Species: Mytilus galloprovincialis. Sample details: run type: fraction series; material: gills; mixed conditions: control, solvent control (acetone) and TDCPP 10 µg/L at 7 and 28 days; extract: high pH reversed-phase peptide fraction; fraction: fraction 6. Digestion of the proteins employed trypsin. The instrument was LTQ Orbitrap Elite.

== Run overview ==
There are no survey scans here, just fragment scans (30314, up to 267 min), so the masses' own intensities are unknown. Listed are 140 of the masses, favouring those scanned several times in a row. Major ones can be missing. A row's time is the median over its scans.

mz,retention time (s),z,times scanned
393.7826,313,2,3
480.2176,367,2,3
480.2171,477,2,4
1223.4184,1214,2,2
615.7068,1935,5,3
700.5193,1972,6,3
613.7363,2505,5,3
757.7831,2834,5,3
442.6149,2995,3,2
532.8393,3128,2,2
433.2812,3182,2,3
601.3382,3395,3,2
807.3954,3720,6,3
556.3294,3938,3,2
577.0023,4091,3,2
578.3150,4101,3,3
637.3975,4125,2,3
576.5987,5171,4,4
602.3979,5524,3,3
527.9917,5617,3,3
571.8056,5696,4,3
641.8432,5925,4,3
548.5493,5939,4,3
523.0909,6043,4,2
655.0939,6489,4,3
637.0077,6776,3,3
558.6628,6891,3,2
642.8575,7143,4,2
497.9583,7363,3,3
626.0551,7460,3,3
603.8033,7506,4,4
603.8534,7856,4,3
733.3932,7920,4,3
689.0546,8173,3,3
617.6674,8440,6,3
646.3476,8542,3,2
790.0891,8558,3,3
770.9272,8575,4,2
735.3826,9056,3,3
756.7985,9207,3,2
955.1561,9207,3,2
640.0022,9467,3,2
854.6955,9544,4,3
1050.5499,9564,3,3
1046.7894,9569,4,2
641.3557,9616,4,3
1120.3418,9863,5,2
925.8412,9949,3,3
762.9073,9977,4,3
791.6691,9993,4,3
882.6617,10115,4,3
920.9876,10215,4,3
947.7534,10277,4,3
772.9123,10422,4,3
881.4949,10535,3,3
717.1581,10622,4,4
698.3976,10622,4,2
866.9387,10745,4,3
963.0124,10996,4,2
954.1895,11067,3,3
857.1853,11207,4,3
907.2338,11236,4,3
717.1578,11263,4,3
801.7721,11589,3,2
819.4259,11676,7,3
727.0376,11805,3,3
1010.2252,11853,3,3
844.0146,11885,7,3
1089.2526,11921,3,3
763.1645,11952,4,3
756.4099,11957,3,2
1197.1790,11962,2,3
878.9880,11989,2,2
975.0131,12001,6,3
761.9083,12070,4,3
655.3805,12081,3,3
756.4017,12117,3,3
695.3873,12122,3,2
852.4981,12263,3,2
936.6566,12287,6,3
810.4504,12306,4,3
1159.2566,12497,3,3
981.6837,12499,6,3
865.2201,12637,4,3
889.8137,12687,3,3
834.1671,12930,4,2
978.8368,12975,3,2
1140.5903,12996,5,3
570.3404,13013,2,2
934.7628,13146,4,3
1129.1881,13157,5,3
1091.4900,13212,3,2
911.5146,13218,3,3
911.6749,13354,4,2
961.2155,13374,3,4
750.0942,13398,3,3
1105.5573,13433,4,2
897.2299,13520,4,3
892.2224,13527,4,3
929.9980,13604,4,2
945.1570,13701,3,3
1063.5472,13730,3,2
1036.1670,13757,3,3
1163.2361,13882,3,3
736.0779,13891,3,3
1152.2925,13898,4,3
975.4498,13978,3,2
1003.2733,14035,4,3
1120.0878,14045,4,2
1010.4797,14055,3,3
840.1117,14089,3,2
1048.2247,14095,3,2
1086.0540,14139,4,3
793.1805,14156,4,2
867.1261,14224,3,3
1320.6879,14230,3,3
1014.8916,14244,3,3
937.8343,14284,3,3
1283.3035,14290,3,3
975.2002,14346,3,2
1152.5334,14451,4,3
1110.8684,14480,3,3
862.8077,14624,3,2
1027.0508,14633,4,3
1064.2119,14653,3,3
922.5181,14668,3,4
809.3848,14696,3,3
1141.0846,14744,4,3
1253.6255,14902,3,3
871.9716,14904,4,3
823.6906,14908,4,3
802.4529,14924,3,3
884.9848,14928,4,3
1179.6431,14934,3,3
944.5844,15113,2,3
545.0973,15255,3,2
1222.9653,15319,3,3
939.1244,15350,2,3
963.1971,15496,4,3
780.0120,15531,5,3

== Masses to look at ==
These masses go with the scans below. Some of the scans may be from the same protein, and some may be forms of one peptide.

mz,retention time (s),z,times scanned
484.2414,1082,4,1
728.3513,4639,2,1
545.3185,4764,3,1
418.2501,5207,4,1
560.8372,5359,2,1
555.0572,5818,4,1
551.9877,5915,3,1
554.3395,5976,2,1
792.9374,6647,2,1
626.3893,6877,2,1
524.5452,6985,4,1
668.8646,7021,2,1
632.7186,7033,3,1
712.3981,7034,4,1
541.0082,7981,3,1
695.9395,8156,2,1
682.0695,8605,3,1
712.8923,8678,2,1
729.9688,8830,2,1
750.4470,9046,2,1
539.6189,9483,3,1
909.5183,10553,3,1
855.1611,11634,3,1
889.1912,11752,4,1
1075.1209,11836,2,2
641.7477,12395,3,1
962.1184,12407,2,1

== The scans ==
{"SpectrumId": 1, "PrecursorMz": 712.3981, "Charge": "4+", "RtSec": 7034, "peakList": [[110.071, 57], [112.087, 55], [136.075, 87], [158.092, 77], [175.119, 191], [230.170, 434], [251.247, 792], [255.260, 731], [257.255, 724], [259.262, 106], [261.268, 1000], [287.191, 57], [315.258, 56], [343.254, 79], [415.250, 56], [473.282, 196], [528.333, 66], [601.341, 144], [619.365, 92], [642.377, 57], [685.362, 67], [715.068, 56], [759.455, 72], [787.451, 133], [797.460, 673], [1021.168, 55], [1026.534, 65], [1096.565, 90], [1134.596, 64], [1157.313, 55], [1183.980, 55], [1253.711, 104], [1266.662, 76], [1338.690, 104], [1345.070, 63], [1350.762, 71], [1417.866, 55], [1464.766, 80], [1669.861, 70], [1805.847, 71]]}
Best hit: (+229.16)-GQLNK(+229.16)YESLELC(+57.02)RPVLQQGR
Estimated confidence: fairly high
Source protein: Clathrin heavy chain (MGAL_10B026917, A0A8B6GYC9)
Peaks accounted for: 175.119 y_1+; 601.341 y_5+; 797.460 y_7+; 287.191 b_1+; 415.250 b_2+; 528.333 b_3+; 642.377 b_4+; 158.092 y_1-NH3+; 1096.565 y_9-NH3+; 1338.690 y_11-NH3+; 112.087 R-NH3 immonium; 136.075 Y immonium; 230.170 tag ion

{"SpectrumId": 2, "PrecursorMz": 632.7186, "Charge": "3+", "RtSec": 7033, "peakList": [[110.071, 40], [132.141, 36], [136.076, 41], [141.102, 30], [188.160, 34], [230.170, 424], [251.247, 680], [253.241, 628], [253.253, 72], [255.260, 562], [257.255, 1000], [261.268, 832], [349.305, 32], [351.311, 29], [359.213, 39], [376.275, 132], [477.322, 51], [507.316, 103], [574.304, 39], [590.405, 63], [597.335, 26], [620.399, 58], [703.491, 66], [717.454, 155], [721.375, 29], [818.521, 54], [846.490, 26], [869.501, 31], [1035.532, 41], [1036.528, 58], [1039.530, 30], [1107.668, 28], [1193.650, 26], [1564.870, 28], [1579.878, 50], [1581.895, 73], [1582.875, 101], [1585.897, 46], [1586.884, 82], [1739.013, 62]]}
Best hit: (+229.16)-ESQFK(+229.16)DIITK(+229.16)
Estimated confidence: fairly high
Source protein: Clathrin heavy chain (MGAL_10B026917, A0A8B6GYC9)
Peaks accounted for: 376.275 y_1+; 477.322 y_2+; 590.405 y_3+; 703.491 y_4+; 818.521 y_5+; 359.213 b_1+; 574.304 b_3+; 721.375 b_4+; 1193.650 b_6+; 597.335 b_6++; 717.454 y_8-NH3++; 230.170 tag ion

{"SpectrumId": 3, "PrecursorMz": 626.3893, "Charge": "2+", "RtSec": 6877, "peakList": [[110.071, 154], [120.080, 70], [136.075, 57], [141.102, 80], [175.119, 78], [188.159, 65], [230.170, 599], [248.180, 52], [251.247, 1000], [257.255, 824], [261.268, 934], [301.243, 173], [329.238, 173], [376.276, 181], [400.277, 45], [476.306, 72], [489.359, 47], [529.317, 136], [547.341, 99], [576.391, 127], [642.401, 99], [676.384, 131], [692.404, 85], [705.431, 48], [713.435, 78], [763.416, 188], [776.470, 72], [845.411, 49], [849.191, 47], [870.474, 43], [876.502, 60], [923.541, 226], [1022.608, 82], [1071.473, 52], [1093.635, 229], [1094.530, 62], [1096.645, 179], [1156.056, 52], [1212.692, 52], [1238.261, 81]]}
Best hit: (+229.16)-VFAESIK(+229.16)
Estimated confidence: high
Source protein: Uncharacterized protein (MGAL_10B048713, A0A8B6BMQ0)
Peaks accounted for: 376.276 y_1+; 489.359 y_2+; 576.391 y_3+; 705.431 y_4+; 776.470 y_5+; 923.541 y_6+; 329.238 b_1+; 476.306 b_2+; 547.341 b_3+; 676.384 b_4+; 763.416 b_5+; 876.502 b_6+; 301.243 a_1+; 120.080 F immonium; 230.170 tag ion

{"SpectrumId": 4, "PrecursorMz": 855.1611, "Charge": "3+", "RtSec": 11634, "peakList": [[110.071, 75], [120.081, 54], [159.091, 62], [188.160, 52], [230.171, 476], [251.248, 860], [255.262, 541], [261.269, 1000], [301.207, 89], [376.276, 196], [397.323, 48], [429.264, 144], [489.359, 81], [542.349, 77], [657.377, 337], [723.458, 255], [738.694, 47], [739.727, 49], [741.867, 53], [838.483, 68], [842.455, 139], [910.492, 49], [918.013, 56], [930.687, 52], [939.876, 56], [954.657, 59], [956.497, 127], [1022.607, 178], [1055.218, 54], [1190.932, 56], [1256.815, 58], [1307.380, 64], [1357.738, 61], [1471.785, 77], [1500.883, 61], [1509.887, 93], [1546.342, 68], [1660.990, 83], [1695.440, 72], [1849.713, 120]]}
Best hit: (+229.16)-AQLDANNVK(+229.16)EAIDSFIK(+229.16)
Estimated confidence: high
Source protein: Clathrin heavy chain (MGAL_10B026917, A0A8B6GYC9)
Peaks accounted for: 376.276 y_1+; 489.359 y_2+; 723.458 y_4+; 838.483 y_5+; 1022.607 y_7+; 301.207 b_1+; 429.264 b_2+; 542.349 b_3+; 657.377 b_4+; 842.455 b_6+; 956.497 b_7+; 120.081 F immonium; 230.171 tag ion

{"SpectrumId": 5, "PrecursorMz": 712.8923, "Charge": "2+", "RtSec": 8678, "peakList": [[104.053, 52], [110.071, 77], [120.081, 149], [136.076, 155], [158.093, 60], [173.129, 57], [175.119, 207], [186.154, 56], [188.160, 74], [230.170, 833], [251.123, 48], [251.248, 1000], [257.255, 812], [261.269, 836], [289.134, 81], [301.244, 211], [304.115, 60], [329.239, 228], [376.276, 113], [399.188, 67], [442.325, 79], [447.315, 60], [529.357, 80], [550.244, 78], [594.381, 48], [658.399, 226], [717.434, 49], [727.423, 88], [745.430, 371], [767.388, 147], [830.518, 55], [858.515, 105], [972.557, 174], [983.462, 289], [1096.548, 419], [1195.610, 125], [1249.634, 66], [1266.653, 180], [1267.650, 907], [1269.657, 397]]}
Best hit: (+229.16)-VISESINFMR
Estimated confidence: high
Source protein: Uncharacterized protein (MGAL_10B048713, A0A8B6BMQ0)
Peaks accounted for: 175.119 y_1+; 767.388 y_6+; 983.462 y_8+; 1096.548 y_9+; 329.239 b_1+; 442.325 b_2+; 529.357 b_3+; 658.399 b_4+; 745.430 b_5+; 858.515 b_6+; 972.557 b_7+; 158.093 y_1-NH3+; 289.134 y_2-NH3+; 550.244 y_4-NH3+; 727.423 b_5-H2O+; 301.244 a_1+; 717.434 a_5+; 830.518 a_6+; 304.115 internal-SES; 104.053 M immonium; 120.081 F immonium; 230.170 tag ion

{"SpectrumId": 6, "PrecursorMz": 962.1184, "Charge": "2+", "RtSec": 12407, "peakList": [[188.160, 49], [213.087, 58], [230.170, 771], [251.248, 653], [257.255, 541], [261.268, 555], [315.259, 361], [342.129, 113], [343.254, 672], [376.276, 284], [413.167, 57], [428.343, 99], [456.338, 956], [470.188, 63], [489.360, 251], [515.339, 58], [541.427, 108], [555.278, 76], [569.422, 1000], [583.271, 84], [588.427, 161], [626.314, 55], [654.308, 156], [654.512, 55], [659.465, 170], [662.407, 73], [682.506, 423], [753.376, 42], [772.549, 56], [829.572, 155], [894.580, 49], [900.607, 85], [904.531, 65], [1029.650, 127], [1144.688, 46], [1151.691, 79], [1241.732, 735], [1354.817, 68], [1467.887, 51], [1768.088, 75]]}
Best hit: (+229.16)-IIIIPDEAGLAVLK(+229.16)
Estimated confidence: high
Source protein: Uncharacterized protein (MGAL_10B048713, A0A8B6BMQ0)
Peaks accounted for: 376.276 y_1+; 489.360 y_2+; 588.427 y_3+; 659.465 y_4+; 772.549 y_5+; 829.572 y_6+; 900.607 y_7+; 1029.650 y_8+; 1241.732 y_10+; 1354.817 y_11+; 1467.887 y_12+; 343.254 b_1+; 456.338 b_2+; 569.422 b_3+; 682.506 b_4+; 894.580 b_6+; 1151.691 b_9+; 315.259 a_1+; 428.343 a_2+; 541.427 a_3+; 654.512 a_4+; 213.087 internal-PD; 342.129 internal-PDE; 413.167 internal-PDEA; 470.188 internal-PDEAG; 583.271 internal-PDEAGL; 230.170 tag ion

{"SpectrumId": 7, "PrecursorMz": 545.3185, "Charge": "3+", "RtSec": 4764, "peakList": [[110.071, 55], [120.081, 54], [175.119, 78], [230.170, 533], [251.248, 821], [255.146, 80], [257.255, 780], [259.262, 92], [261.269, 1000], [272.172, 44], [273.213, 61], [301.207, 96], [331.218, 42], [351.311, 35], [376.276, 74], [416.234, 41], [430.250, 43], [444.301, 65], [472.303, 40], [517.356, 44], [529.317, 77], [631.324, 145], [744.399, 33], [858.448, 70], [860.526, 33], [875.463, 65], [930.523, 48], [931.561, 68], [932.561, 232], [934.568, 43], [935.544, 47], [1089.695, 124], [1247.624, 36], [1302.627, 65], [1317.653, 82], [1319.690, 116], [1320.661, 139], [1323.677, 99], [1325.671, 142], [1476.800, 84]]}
Best hit: (+229.16)-AENSLNK(+229.16)FPR
Estimated confidence: fairly high
Source protein: Uncharacterized protein (MGAL_10B075731, A0A8B6HFP0)
Peaks accounted for: 175.119 y_1+; 272.172 y_2+; 301.207 b_1+; 430.250 b_2+; 631.324 b_4+; 858.448 b_6+; 255.146 y_2-NH3+; 273.213 a_1+; 120.081 F immonium; 230.170 tag ion

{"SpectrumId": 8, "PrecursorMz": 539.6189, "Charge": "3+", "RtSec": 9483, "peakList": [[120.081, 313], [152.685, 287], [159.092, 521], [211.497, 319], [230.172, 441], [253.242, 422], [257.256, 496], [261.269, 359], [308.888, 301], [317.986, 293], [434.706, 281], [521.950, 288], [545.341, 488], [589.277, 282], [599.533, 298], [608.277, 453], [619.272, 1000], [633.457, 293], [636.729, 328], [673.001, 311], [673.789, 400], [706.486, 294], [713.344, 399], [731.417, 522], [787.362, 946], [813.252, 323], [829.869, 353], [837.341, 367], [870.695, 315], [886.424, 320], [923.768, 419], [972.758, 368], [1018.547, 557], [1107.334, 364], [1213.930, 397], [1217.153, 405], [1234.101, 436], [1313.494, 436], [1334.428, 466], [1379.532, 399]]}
Best hit: (+229.16)-C(+57.02)NDPAVWSLLGR
Estimated confidence: fairly high
Source protein: Clathrin heavy chain (MGAL_10B026917, A0A8B6GYC9)
Peaks accounted for: 545.341 y_5+; 731.417 y_6+; 619.272 b_3+; 787.362 b_5+; 886.424 b_6+; 159.092 W immonium; 230.172 tag ion

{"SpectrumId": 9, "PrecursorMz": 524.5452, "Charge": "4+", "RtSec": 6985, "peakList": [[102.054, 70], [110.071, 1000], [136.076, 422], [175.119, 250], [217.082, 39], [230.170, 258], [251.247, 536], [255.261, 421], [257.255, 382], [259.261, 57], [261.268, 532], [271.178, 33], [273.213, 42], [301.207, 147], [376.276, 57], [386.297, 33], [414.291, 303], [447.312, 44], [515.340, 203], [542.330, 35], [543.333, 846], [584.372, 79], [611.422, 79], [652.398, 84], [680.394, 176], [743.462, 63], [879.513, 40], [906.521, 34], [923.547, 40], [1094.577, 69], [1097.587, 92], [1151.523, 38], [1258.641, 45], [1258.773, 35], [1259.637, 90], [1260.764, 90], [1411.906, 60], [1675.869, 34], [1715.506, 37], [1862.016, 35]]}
Best hit: (+229.16)-ALEHYTDLYDIK(+229.16)R
Estimated confidence: high
Source protein: Clathrin heavy chain (MGAL_10B026917, A0A8B6GYC9)
Peaks accounted for: 175.119 y_1+; 923.547 y_5+; 301.207 b_1+; 414.291 b_2+; 543.333 b_3+; 680.394 b_4+; 743.462 y_4-NH3+; 906.521 y_5-NH3+; 273.213 a_1+; 386.297 a_2+; 515.340 a_3+; 652.398 a_4+; 217.082 internal-TD; 102.054 E immonium; 110.071 H immonium; 136.076 Y immonium; 230.170 tag ion

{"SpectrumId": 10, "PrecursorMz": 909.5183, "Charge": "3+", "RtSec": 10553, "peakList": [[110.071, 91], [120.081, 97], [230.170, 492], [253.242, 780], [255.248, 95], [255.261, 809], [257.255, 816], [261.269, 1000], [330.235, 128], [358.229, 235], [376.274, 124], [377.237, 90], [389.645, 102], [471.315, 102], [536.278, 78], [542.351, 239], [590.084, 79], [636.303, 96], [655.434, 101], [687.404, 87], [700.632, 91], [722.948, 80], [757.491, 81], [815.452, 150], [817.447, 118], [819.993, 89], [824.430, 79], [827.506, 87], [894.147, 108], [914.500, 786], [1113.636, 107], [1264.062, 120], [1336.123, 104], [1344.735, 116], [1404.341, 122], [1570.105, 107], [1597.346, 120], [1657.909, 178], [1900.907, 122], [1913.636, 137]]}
Best hit: (+229.16)-QLALETIDLNK(+229.16)DPYFMK(+229.16)
Estimated confidence: high
Source protein: Splicing factor 3A subunit 2 (MGAL_10B035248, A0A8B6GM73)
Peaks accounted for: 376.274 y_1+; 817.447 y_4+; 914.500 y_5+; 358.229 b_1+; 471.315 b_2+; 542.351 b_3+; 655.434 b_4+; 1113.636 b_8+; 330.235 a_1+; 120.081 F immonium; 230.170 tag ion

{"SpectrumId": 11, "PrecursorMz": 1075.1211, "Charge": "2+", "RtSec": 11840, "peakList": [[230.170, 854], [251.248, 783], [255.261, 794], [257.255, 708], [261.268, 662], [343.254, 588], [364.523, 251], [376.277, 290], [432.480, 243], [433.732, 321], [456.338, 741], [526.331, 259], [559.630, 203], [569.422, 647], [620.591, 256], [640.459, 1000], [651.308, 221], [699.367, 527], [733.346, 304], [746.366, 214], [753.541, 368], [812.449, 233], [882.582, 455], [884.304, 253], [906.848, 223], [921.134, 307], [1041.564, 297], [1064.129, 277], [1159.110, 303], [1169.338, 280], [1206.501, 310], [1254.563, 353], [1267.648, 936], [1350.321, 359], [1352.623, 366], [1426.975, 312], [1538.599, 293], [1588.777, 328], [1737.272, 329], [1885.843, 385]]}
Best hit: (+229.16)-LILALEPEAASIYC(+57.02)K(+229.16)
Estimated confidence: high
Source protein: Uncharacterized protein (MGAL_10B048713, A0A8B6BMQ0)
Peaks accounted for: 376.277 y_1+; 699.367 y_3+; 812.449 y_4+; 1041.564 y_7+; 1267.648 y_9+; 343.254 b_1+; 456.338 b_2+; 569.422 b_3+; 640.459 b_4+; 753.541 b_5+; 882.582 b_6+; 230.170 tag ion

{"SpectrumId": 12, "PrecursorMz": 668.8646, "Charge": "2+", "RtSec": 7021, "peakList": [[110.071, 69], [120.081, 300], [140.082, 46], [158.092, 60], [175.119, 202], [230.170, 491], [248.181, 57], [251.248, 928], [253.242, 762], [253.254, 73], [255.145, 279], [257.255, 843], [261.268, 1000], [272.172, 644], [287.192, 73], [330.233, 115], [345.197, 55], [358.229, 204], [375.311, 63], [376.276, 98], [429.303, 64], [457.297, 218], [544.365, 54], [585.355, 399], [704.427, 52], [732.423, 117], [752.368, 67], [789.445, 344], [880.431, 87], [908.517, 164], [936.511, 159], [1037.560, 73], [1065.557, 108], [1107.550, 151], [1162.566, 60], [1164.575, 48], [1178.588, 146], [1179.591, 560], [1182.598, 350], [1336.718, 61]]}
Best hit: (+229.16)-GAVQFGFEPR
Estimated confidence: high
Source protein: Uncharacterized protein (MGAL_10B048713, A0A8B6BMQ0)
Peaks accounted for: 175.119 y_1+; 272.172 y_2+; 752.368 y_6+; 880.431 y_7+; 287.192 b_1+; 358.229 b_2+; 457.297 b_3+; 585.355 b_4+; 732.423 b_5+; 789.445 b_6+; 936.511 b_7+; 1065.557 b_8+; 158.092 y_1-NH3+; 255.145 y_2-NH3+; 330.233 a_2+; 429.303 a_3+; 704.427 a_5+; 908.517 a_7+; 1037.560 a_8+; 1336.718 precursor+; 120.081 F immonium; 230.170 tag ion

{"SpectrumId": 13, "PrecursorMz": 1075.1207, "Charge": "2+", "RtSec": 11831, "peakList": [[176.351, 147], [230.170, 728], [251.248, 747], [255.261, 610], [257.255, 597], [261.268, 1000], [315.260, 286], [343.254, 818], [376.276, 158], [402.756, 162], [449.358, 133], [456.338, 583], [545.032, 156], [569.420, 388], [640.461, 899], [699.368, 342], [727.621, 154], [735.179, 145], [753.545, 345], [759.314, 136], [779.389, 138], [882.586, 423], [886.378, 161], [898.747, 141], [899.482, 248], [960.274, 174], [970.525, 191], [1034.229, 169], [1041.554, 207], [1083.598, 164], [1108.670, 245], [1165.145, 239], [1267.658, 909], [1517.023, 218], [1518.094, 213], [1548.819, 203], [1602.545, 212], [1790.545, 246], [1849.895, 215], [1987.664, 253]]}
The same precursor as scan 11 and at about the same time. Recurring here: scan 11's b_3+, b_4+, b_5+, b_6+, y_1+, y_3+, y_7+ and y_9+.
Best hit: (+229.16)-LILALEPEAASIYC(+57.02)K(+229.16)
Estimated confidence: high
Source protein: Uncharacterized protein (MGAL_10B048713, A0A8B6BMQ0)
Peaks accounted for: 376.276 y_1+; 699.368 y_3+; 899.482 y_5+; 970.525 y_6+; 1041.554 y_7+; 1267.658 y_9+; 343.254 b_1+; 456.338 b_2+; 569.420 b_3+; 640.461 b_4+; 753.545 b_5+; 882.586 b_6+; 1108.670 b_8+; 315.260 a_1+; 230.170 tag ion

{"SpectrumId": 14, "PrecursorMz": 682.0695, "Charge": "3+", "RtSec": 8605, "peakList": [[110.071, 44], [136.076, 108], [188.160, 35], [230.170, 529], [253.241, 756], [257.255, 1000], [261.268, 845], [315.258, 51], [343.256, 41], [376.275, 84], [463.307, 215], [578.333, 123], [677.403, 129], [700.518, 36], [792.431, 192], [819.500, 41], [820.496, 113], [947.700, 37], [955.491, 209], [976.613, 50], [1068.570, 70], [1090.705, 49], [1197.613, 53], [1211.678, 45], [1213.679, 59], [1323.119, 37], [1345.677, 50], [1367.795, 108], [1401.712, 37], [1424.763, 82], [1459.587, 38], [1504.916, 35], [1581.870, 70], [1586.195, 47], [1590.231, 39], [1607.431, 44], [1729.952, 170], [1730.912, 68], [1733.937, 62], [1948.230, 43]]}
Best hit: (+229.16)-LK(+229.16)FEIYDVDSK(+229.16)
Estimated confidence: high
Source protein: C2 domain-containing protein (MGAL_10B045130, A0A8B6EBS6)
Peaks accounted for: 376.275 y_1+; 463.307 y_2+; 578.333 y_3+; 677.403 y_4+; 792.431 y_5+; 955.491 y_6+; 1068.570 y_7+; 1197.613 y_8+; 343.256 b_1+; 700.518 b_2+; 976.613 b_4+; 1367.795 b_7+; 1581.870 b_9+; 315.258 a_1+; 136.076 Y immonium; 230.170 tag ion

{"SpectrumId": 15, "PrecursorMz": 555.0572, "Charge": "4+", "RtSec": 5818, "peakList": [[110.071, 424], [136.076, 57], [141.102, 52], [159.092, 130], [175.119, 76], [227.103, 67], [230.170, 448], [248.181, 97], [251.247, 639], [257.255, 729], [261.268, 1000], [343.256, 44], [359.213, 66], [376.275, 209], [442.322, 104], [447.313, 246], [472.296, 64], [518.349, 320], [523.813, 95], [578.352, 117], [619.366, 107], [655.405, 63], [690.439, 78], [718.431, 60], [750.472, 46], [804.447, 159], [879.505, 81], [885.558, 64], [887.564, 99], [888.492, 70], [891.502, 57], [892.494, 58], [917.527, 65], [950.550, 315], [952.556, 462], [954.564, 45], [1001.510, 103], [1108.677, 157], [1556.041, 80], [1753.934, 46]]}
Best hit: K(+229.16)FNALFQSGNYAEAAK(+229.16)
Estimated confidence: medium
Other possibilities: (+229.16)-KFNALFQSGNYAEAAK(+229.16) (very low)
Source protein: Clathrin heavy chain (MGAL_10B026917, A0A8B6GYC9)
Peaks accounted for (best match): 376.275 y_1+; 447.313 y_2+; 518.349 y_3+; 718.431 y_5+; 619.366 b_3+; 950.550 b_6+; 136.076 Y immonium; 230.170 tag ion

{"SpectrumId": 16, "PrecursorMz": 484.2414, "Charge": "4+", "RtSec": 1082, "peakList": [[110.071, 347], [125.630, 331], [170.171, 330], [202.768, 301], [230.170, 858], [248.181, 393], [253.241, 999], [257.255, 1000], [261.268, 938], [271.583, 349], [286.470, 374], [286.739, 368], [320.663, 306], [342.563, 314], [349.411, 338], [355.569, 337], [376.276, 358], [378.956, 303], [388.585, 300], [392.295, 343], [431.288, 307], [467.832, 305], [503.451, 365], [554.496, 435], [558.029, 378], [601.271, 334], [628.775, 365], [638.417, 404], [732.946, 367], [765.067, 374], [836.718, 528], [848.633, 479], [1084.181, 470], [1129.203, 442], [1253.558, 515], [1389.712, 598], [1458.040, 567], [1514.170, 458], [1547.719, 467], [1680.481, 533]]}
Best hit: none found

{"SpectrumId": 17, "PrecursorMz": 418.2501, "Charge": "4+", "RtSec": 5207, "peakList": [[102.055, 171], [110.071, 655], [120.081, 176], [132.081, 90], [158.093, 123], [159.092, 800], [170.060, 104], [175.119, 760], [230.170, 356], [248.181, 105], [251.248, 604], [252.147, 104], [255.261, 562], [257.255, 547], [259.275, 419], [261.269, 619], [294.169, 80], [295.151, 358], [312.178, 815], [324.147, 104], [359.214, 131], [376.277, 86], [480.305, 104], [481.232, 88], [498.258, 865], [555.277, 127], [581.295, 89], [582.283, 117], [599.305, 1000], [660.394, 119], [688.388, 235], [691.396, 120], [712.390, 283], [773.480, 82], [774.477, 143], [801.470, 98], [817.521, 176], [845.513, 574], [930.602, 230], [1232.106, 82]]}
Best hit: (+229.16)-EK(+229.16)EILTWHR
Estimated confidence: high
Source protein: Gamma-glutamyltranspeptidase / glutathione hydrolase / leukotriene-C4 hydrolase (MGAL_10B013289, A0A8B6DYN1)
Peaks accounted for: 175.119 y_1+; 312.178 y_2+; 498.258 y_3+; 599.305 y_4+; 712.390 y_5+; 359.214 b_1+; 845.513 b_3+; 158.093 y_1-NH3+; 294.169 y_2-H2O+; 295.151 y_2-NH3+; 481.232 y_3-NH3+; 581.295 y_4-H2O+; 582.283 y_4-NH3+; 817.521 a_3+; 324.147 internal-WH; 102.055 E immonium; 110.071 H immonium; 159.092 W immonium; 230.170 tag ion

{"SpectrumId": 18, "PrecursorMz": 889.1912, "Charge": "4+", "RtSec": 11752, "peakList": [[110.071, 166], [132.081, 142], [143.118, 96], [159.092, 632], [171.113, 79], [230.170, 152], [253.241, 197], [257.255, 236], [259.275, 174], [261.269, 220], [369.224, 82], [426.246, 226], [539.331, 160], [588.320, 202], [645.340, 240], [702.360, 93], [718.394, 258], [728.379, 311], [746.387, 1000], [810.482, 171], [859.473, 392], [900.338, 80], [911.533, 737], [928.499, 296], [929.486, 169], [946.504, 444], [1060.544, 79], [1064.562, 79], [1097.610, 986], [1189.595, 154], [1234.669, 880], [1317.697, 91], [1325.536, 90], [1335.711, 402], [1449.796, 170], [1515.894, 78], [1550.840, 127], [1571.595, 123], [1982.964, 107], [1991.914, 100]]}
Best hit: (+229.16)-GVSDGTISWGLENDDDNTLTHWTGTIIGPPR
Estimated confidence: fairly high
Source protein: Ubiquitin-conjugating enzyme E2 variant (MGAL_10B016282, A0A8B6BF35)
Peaks accounted for: 369.224 y_3+; 426.246 y_4+; 539.331 y_5+; 810.482 y_8+; 911.533 y_9+; 1097.610 y_10+; 1234.669 y_11+; 1335.711 y_12+; 588.320 b_4+; 645.340 b_5+; 746.387 b_6+; 859.473 b_7+; 946.504 b_8+; 1189.595 b_10+; 1317.697 y_12-H2O+; 728.379 b_6-H2O+; 928.499 b_8-H2O+; 718.394 a_6+; 143.118 internal-GL-CO; 171.113 internal-GL; 110.071 H immonium; 159.092 W immonium; 230.170 tag ion

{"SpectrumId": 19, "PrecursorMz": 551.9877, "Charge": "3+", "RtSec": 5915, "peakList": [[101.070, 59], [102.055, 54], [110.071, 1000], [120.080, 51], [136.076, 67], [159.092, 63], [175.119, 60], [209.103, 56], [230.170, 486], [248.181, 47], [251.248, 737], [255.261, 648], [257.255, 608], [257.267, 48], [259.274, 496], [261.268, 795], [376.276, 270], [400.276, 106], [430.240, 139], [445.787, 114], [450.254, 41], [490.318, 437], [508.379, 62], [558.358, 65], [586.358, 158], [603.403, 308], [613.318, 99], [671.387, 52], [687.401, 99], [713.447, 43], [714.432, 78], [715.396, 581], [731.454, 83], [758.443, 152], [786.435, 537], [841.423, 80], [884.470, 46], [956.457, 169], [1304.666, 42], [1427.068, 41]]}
Best hit: (+229.16)-GLWEAHQIGGK(+229.16)
Estimated confidence: high
Source protein: Gamma-glutamyltranspeptidase / glutathione hydrolase / leukotriene-C4 hydrolase (MGAL_10B013289, A0A8B6DYN1)
Peaks accounted for: 376.276 y_1+; 490.318 y_3+; 603.403 y_4+; 731.454 y_5+; 400.276 b_2+; 586.358 b_3+; 715.396 b_4+; 786.435 b_5+; 714.432 y_5-NH3+; 558.358 a_3+; 687.401 a_4+; 758.443 a_5+; 209.103 internal-AH; 101.070 Q immonium; 102.055 E immonium; 110.071 H immonium; 159.092 W immonium; 230.170 tag ion

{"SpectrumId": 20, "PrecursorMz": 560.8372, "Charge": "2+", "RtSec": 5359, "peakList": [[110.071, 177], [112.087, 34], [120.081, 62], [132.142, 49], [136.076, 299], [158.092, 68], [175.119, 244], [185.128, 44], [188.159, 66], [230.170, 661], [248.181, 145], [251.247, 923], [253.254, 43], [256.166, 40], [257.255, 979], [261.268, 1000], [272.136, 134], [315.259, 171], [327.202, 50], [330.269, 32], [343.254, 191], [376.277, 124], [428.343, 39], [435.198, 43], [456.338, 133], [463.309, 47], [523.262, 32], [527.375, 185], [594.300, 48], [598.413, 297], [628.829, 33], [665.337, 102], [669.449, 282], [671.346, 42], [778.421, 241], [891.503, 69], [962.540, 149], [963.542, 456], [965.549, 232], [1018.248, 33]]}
Best hit: (+229.16)-IIAAAYNR
Estimated confidence: high
Source protein: Prolyl 4-hydroxylase (MGAL_10B073135, A0A8B6FS43)
Peaks accounted for: 175.119 y_1+; 523.262 y_4+; 594.300 y_5+; 665.337 y_6+; 778.421 y_7+; 343.254 b_1+; 456.338 b_2+; 527.375 b_3+; 598.413 b_4+; 669.449 b_5+; 158.092 y_1-NH3+; 272.136 y_2-NH3+; 435.198 y_3-NH3+; 315.259 a_1+; 428.343 a_2+; 256.166 internal-IAA; 327.202 internal-IAAA; 112.087 R-NH3 immonium; 136.076 Y immonium; 230.170 tag ion

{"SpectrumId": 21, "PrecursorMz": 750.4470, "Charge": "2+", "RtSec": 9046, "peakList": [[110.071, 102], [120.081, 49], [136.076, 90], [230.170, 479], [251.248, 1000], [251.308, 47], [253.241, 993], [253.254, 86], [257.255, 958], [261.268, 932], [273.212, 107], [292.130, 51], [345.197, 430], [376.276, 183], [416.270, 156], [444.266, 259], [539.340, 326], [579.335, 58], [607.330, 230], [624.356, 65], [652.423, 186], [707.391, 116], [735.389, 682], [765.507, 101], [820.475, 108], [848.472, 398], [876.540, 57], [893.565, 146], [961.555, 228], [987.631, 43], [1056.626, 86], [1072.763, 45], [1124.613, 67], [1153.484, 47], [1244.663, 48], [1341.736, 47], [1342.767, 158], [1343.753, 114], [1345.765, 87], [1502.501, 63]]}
Best hit: (+229.16)-DVYQLIYK(+229.16)
Estimated confidence: high
Source protein: Sulfhydryl light chain (MGAL_10B068363, A0A8B6GZU4)
Peaks accounted for: 376.276 y_1+; 539.340 y_2+; 652.423 y_3+; 765.507 y_4+; 893.565 y_5+; 1056.626 y_6+; 345.197 b_1+; 444.266 b_2+; 607.330 b_3+; 735.389 b_4+; 848.472 b_5+; 961.555 b_6+; 1124.613 b_7+; 876.540 y_5-NH3+; 416.270 a_2+; 579.335 a_3+; 707.391 a_4+; 820.475 a_5+; 136.076 Y immonium; 230.170 tag ion

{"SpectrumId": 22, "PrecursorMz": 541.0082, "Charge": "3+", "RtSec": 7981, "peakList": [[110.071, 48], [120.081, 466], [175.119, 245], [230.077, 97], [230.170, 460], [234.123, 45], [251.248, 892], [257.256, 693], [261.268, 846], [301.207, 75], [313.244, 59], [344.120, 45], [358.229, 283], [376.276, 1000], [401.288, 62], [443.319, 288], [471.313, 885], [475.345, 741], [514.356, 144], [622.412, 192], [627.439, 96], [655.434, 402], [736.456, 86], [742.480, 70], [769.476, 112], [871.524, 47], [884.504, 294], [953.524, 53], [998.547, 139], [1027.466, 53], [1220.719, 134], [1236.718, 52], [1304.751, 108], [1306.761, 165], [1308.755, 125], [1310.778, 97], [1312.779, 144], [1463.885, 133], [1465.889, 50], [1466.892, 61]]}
Best hit: (+229.16)-YK(+229.16)ELVEIIR
Estimated confidence: fairly high
Source protein: DnaJ homolog subfamily C member 2 (MGAL_10B029938, A0A8B6BTN1)
Peaks accounted for: 175.119 y_1+; 401.288 y_3+; 742.480 y_6+; 871.524 y_7+; 1220.719 b_6+; 230.170 tag ion
Looks chimeric with: (+229.16)-AGIALNDNFVK(+229.16), 3+, precursor 540.66. Ions: 358.229 b_2+; 376.276 y_1+; 471.313 b_3+; 475.345 y_2+; 622.412 y_3+; 655.434 b_5+; 736.456 y_4+; 769.476 b_6+; 884.504 b_7+; 998.547 b_8+

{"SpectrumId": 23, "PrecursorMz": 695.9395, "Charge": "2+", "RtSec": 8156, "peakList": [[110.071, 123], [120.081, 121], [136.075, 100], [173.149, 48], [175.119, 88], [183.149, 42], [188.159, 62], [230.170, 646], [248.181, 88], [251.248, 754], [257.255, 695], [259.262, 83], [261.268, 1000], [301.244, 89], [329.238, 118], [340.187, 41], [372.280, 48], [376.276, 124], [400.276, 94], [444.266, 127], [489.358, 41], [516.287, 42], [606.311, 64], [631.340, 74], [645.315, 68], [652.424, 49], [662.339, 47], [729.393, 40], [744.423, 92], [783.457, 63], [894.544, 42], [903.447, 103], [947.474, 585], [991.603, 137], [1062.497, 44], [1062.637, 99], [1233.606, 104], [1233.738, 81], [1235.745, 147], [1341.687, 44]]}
Best hit: (+229.16)-VAPELYLK(+229.16)
Estimated confidence: fairly high
Source protein: Lysine--tRNA ligase (MGAL_10B042507, A0A8B6BYC8)
Peaks accounted for: 376.276 y_1+; 489.358 y_2+; 652.424 y_3+; 894.544 y_5+; 991.603 y_6+; 1062.637 y_7+; 329.238 b_1+; 400.276 b_2+; 301.244 a_1+; 372.280 a_2+; 136.075 Y immonium; 230.170 tag ion
Looks chimeric with: (+229.16)-VDPSTPWGFR, 2+, precursor 695.87. Ions: 175.119 y_1+; 444.266 b_2+; 662.339 y_5+; 729.393 b_5+; 947.474 y_8+; 1062.497 y_9+

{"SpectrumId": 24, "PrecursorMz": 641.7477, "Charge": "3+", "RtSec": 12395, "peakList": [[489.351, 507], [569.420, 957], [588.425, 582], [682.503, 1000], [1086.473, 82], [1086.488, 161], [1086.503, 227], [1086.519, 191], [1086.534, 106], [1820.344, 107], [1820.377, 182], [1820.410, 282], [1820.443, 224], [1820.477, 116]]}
The same neutral mass as scan 6, at another charge and at about the same time. Recurring here: that scan's b_3+, b_4+, y_2+ and y_3+.
Best hit: (+229.16)-IIIIPDEAGLAVLK(+229.16)
Estimated confidence: fairly high
Source protein: Uncharacterized protein (MGAL_10B048713, A0A8B6BMQ0)
Peaks accounted for: 489.351 y_2+; 588.425 y_3+; 569.420 b_3+; 682.503 b_4+

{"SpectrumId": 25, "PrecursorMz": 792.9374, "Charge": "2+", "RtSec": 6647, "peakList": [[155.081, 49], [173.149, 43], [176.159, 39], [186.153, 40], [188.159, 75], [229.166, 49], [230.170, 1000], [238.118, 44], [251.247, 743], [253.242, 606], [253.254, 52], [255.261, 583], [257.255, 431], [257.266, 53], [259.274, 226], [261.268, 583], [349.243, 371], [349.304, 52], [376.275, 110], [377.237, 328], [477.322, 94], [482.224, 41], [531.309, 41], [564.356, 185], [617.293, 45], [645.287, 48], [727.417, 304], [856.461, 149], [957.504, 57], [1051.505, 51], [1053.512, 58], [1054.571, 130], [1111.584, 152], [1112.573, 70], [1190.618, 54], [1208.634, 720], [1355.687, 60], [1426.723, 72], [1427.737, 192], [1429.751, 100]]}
Best hit: (+229.16)-FPGPTEYSTK(+229.16)
Estimated confidence: high
Source protein: Uncharacterized protein (MGAL_10B075731, A0A8B6HFP0)
Peaks accounted for: 376.275 y_1+; 477.322 y_2+; 564.356 y_3+; 727.417 y_4+; 856.461 y_5+; 957.504 y_6+; 1111.584 y_8+; 1208.634 y_9+; 377.237 b_1+; 531.309 b_3+; 1190.618 y_9-H2O+; 349.243 a_1+; 482.224 internal-PGPTE; 645.287 internal-PGPTEY; 230.170 tag ion

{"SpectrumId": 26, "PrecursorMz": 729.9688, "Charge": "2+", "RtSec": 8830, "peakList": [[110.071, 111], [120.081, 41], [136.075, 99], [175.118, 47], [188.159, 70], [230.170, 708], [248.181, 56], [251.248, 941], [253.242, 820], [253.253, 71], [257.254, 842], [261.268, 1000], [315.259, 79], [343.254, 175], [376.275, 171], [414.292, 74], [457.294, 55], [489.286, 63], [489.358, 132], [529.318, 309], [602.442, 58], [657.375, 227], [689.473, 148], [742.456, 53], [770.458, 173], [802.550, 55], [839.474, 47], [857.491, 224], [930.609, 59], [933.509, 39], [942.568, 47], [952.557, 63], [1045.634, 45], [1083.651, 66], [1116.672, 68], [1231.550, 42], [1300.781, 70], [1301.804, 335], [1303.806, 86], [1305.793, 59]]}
Best hit: (+229.16)-LADQLSIIK(+229.16)
Estimated confidence: high
Source protein: DnaJ homolog subfamily C member 2 (MGAL_10B029938, A0A8B6BTN1)
Peaks accounted for: 376.275 y_1+; 489.358 y_2+; 602.442 y_3+; 689.473 y_4+; 802.550 y_5+; 930.609 y_6+; 1045.634 y_7+; 1116.672 y_8+; 343.254 b_1+; 414.292 b_2+; 529.318 b_3+; 657.375 b_4+; 770.458 b_5+; 857.491 b_6+; 1083.651 b_8+; 457.294 y_6-NH3++; 839.474 b_6-H2O+; 952.557 b_7-H2O+; 315.259 a_1+; 230.170 tag ion

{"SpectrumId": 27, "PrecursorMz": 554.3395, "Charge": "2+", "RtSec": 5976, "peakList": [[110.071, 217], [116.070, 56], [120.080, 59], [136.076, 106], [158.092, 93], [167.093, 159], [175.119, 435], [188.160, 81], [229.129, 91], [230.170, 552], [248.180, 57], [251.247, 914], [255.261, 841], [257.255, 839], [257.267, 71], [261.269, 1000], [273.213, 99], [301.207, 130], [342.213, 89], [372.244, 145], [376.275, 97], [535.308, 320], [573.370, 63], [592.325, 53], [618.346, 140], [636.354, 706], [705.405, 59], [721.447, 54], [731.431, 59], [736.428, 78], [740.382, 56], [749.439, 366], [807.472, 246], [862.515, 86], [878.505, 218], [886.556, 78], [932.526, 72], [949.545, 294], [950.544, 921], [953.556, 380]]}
Best hit: (+229.16)-AAYTILAR
Estimated confidence: high
Source protein: Gamma-glutamyltranspeptidase / glutathione hydrolase / leukotriene-C4 hydrolase (MGAL_10B013289, A0A8B6DYN1)
Peaks accounted for: 175.119 y_1+; 573.370 y_5+; 736.428 y_6+; 807.472 y_7+; 301.207 b_1+; 372.244 b_2+; 535.308 b_3+; 636.354 b_4+; 749.439 b_5+; 862.515 b_6+; 158.092 y_1-NH3+; 229.129 y_2-NH3+; 342.213 y_3-NH3+; 618.346 b_4-H2O+; 731.431 b_5-H2O+; 273.213 a_1+; 721.447 a_5+; 136.076 Y immonium; 230.170 tag ion

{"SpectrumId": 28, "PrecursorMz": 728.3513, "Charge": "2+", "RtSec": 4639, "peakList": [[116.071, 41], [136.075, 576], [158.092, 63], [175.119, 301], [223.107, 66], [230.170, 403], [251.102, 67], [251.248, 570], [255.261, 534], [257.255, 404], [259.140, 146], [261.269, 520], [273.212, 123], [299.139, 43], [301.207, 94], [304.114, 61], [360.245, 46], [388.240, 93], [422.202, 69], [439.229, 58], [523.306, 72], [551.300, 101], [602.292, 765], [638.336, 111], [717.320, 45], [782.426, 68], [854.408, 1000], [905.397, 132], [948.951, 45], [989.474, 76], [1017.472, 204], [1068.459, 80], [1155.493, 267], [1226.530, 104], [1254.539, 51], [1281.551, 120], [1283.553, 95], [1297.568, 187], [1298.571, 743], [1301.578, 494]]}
Best hit: (+229.16)-ASYSTDYYTR
Estimated confidence: high
Source protein: Pyruvate dehydrogenase E1 component subunit alpha (MGAL_10B090288, A0A8B6BVX9)
Peaks accounted for: 175.119 y_1+; 439.229 y_3+; 602.292 y_4+; 717.320 y_5+; 905.397 y_7+; 1068.459 y_8+; 1155.493 y_9+; 301.207 b_1+; 388.240 b_2+; 551.300 b_3+; 638.336 b_4+; 854.408 b_6+; 1017.472 b_7+; 158.092 y_1-NH3+; 259.140 y_2-NH3+; 422.202 y_3-NH3+; 273.212 a_1+; 360.245 a_2+; 523.306 a_3+; 989.474 a_7+; 223.107 internal-SY-CO; 251.102 internal-SY; 304.114 internal-STD; 136.075 Y immonium; 230.170 tag ion

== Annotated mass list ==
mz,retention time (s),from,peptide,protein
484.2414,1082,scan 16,no label,-
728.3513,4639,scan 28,(+229.16)-ASYSTDYYTR,Pyruvate dehydrogenase E1 component subunit alpha (A0A8B6BVX9)
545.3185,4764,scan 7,(+229.16)-AENSLNK(+229.16)FPR,Uncharacterized protein (A0A8B6HFP0)
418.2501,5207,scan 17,(+229.16)-EK(+229.16)EILTWHR,Gamma-glutamyltranspeptidase / glutathione hydrolase / leukotriene-C4 hydrolase (A0A8B6DYN1)
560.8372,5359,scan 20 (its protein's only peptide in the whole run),(+229.16)-IIAAAYNR,Prolyl 4-hydroxylase (A0A8B6FS43) (rests on one peptide)
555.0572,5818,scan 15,K(+229.16)FNALFQSGNYAEAAK(+229.16) (site uncertain),Clathrin heavy chain (A0A8B6GYC9)
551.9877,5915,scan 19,(+229.16)-GLWEAHQIGGK(+229.16),Gamma-glutamyltranspeptidase / glutathione hydrolase / leukotriene-C4 hydrolase (A0A8B6DYN1)
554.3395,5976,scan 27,(+229.16)-AAYTILAR,Gamma-glutamyltranspeptidase / glutathione hydrolase / leukotriene-C4 hydrolase (A0A8B6DYN1)
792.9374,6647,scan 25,(+229.16)-FPGPTEYSTK(+229.16),Uncharacterized protein (A0A8B6HFP0)
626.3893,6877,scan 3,(+229.16)-VFAESIK(+229.16),Uncharacterized protein (A0A8B6BMQ0)
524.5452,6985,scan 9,(+229.16)-ALEHYTDLYDIK(+229.16)R,Clathrin heavy chain (A0A8B6GYC9)
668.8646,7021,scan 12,(+229.16)-GAVQFGFEPR,Uncharacterized protein (A0A8B6BMQ0)
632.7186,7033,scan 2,(+229.16)-ESQFK(+229.16)DIITK(+229.16),Clathrin heavy chain (A0A8B6GYC9)
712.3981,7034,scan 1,(+229.16)-GQLNK(+229.16)YESLELC(+57.02)RPVLQQGR,Clathrin heavy chain (A0A8B6GYC9)
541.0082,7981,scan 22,(+229.16)-YK(+229.16)ELVEIIR,DnaJ homolog subfamily C member 2 (A0A8B6BTN1)
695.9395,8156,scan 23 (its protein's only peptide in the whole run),(+229.16)-VAPELYLK(+229.16),Lysine--tRNA ligase (A0A8B6BYC8) (rests on one peptide)
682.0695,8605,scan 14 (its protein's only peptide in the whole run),(+229.16)-LK(+229.16)FEIYDVDSK(+229.16),C2 domain-containing protein (A0A8B6EBS6) (rests on one peptide)
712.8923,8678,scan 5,(+229.16)-VISESINFMR,Uncharacterized protein (A0A8B6BMQ0)
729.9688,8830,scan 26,(+229.16)-LADQLSIIK(+229.16),DnaJ homolog subfamily C member 2 (A0A8B6BTN1)
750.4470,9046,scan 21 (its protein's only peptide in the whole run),(+229.16)-DVYQLIYK(+229.16),Sulfhydryl light chain (A0A8B6GZU4) (rests on one peptide)
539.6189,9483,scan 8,(+229.16)-C(+57.02)NDPAVWSLLGR,Clathrin heavy chain (A0A8B6GYC9)
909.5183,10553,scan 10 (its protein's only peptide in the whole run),(+229.16)-QLALETIDLNK(+229.16)DPYFMK(+229.16),Splicing factor 3A subunit 2 (A0A8B6GM73) (rests on one peptide)
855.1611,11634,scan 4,(+229.16)-AQLDANNVK(+229.16)EAIDSFIK(+229.16),Clathrin heavy chain (A0A8B6GYC9)
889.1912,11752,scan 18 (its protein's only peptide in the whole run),(+229.16)-GVSDGTISWGLENDDDNTLTHWTGTIIGPPR,Ubiquitin-conjugating enzyme E2 variant (A0A8B6BF35) (rests on one peptide)
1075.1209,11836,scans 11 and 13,(+229.16)-LILALEPEAASIYC(+57.02)K(+229.16),Uncharacterized protein (A0A8B6BMQ0)
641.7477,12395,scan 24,(+229.16)-IIIIPDEAGLAVLK(+229.16),Uncharacterized protein (A0A8B6BMQ0)
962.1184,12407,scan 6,(+229.16)-IIIIPDEAGLAVLK(+229.16),Uncharacterized protein (A0A8B6BMQ0)

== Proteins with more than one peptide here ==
- Scans 1, 2, 4, 8, 9 and 15: 6 peptides of Clathrin heavy chain (MGAL_10B026917, A0A8B6GYC9). These scans cover residues 373-388, 431-450, 632-644, 1108-1136 and 1394-1403 of its 1681 residues.
- Scans 3, 5, 6, 11, 12, 13 and 24: 5 peptides of Uncharacterized protein (MGAL_10B048713, A0A8B6BMQ0). These scans cover residues 216-222, 278-292, 720-729 and 1007-1030 of its 1234 residues.
- Scans 7 and 25: 2 peptides of Uncharacterized protein (MGAL_10B075731, A0A8B6HFP0). These scans cover residues 31-40 and 70-79 of its 139 residues.
- Scans 17, 19 and 27: 3 peptides of Gamma-glutamyltranspeptidase / glutathione hydrolase / leukotriene-C4 hydrolase (MGAL_10B013289, A0A8B6DYN1). These scans cover residues 160-167, 199-209 and 368-376 of its 637 residues.
- Scans 22 and 26: 2 peptides of DnaJ homolog subfamily C member 2 (MGAL_10B029938, A0A8B6BTN1). These scans cover residues 65-73 and 284-292 of its 305 residues.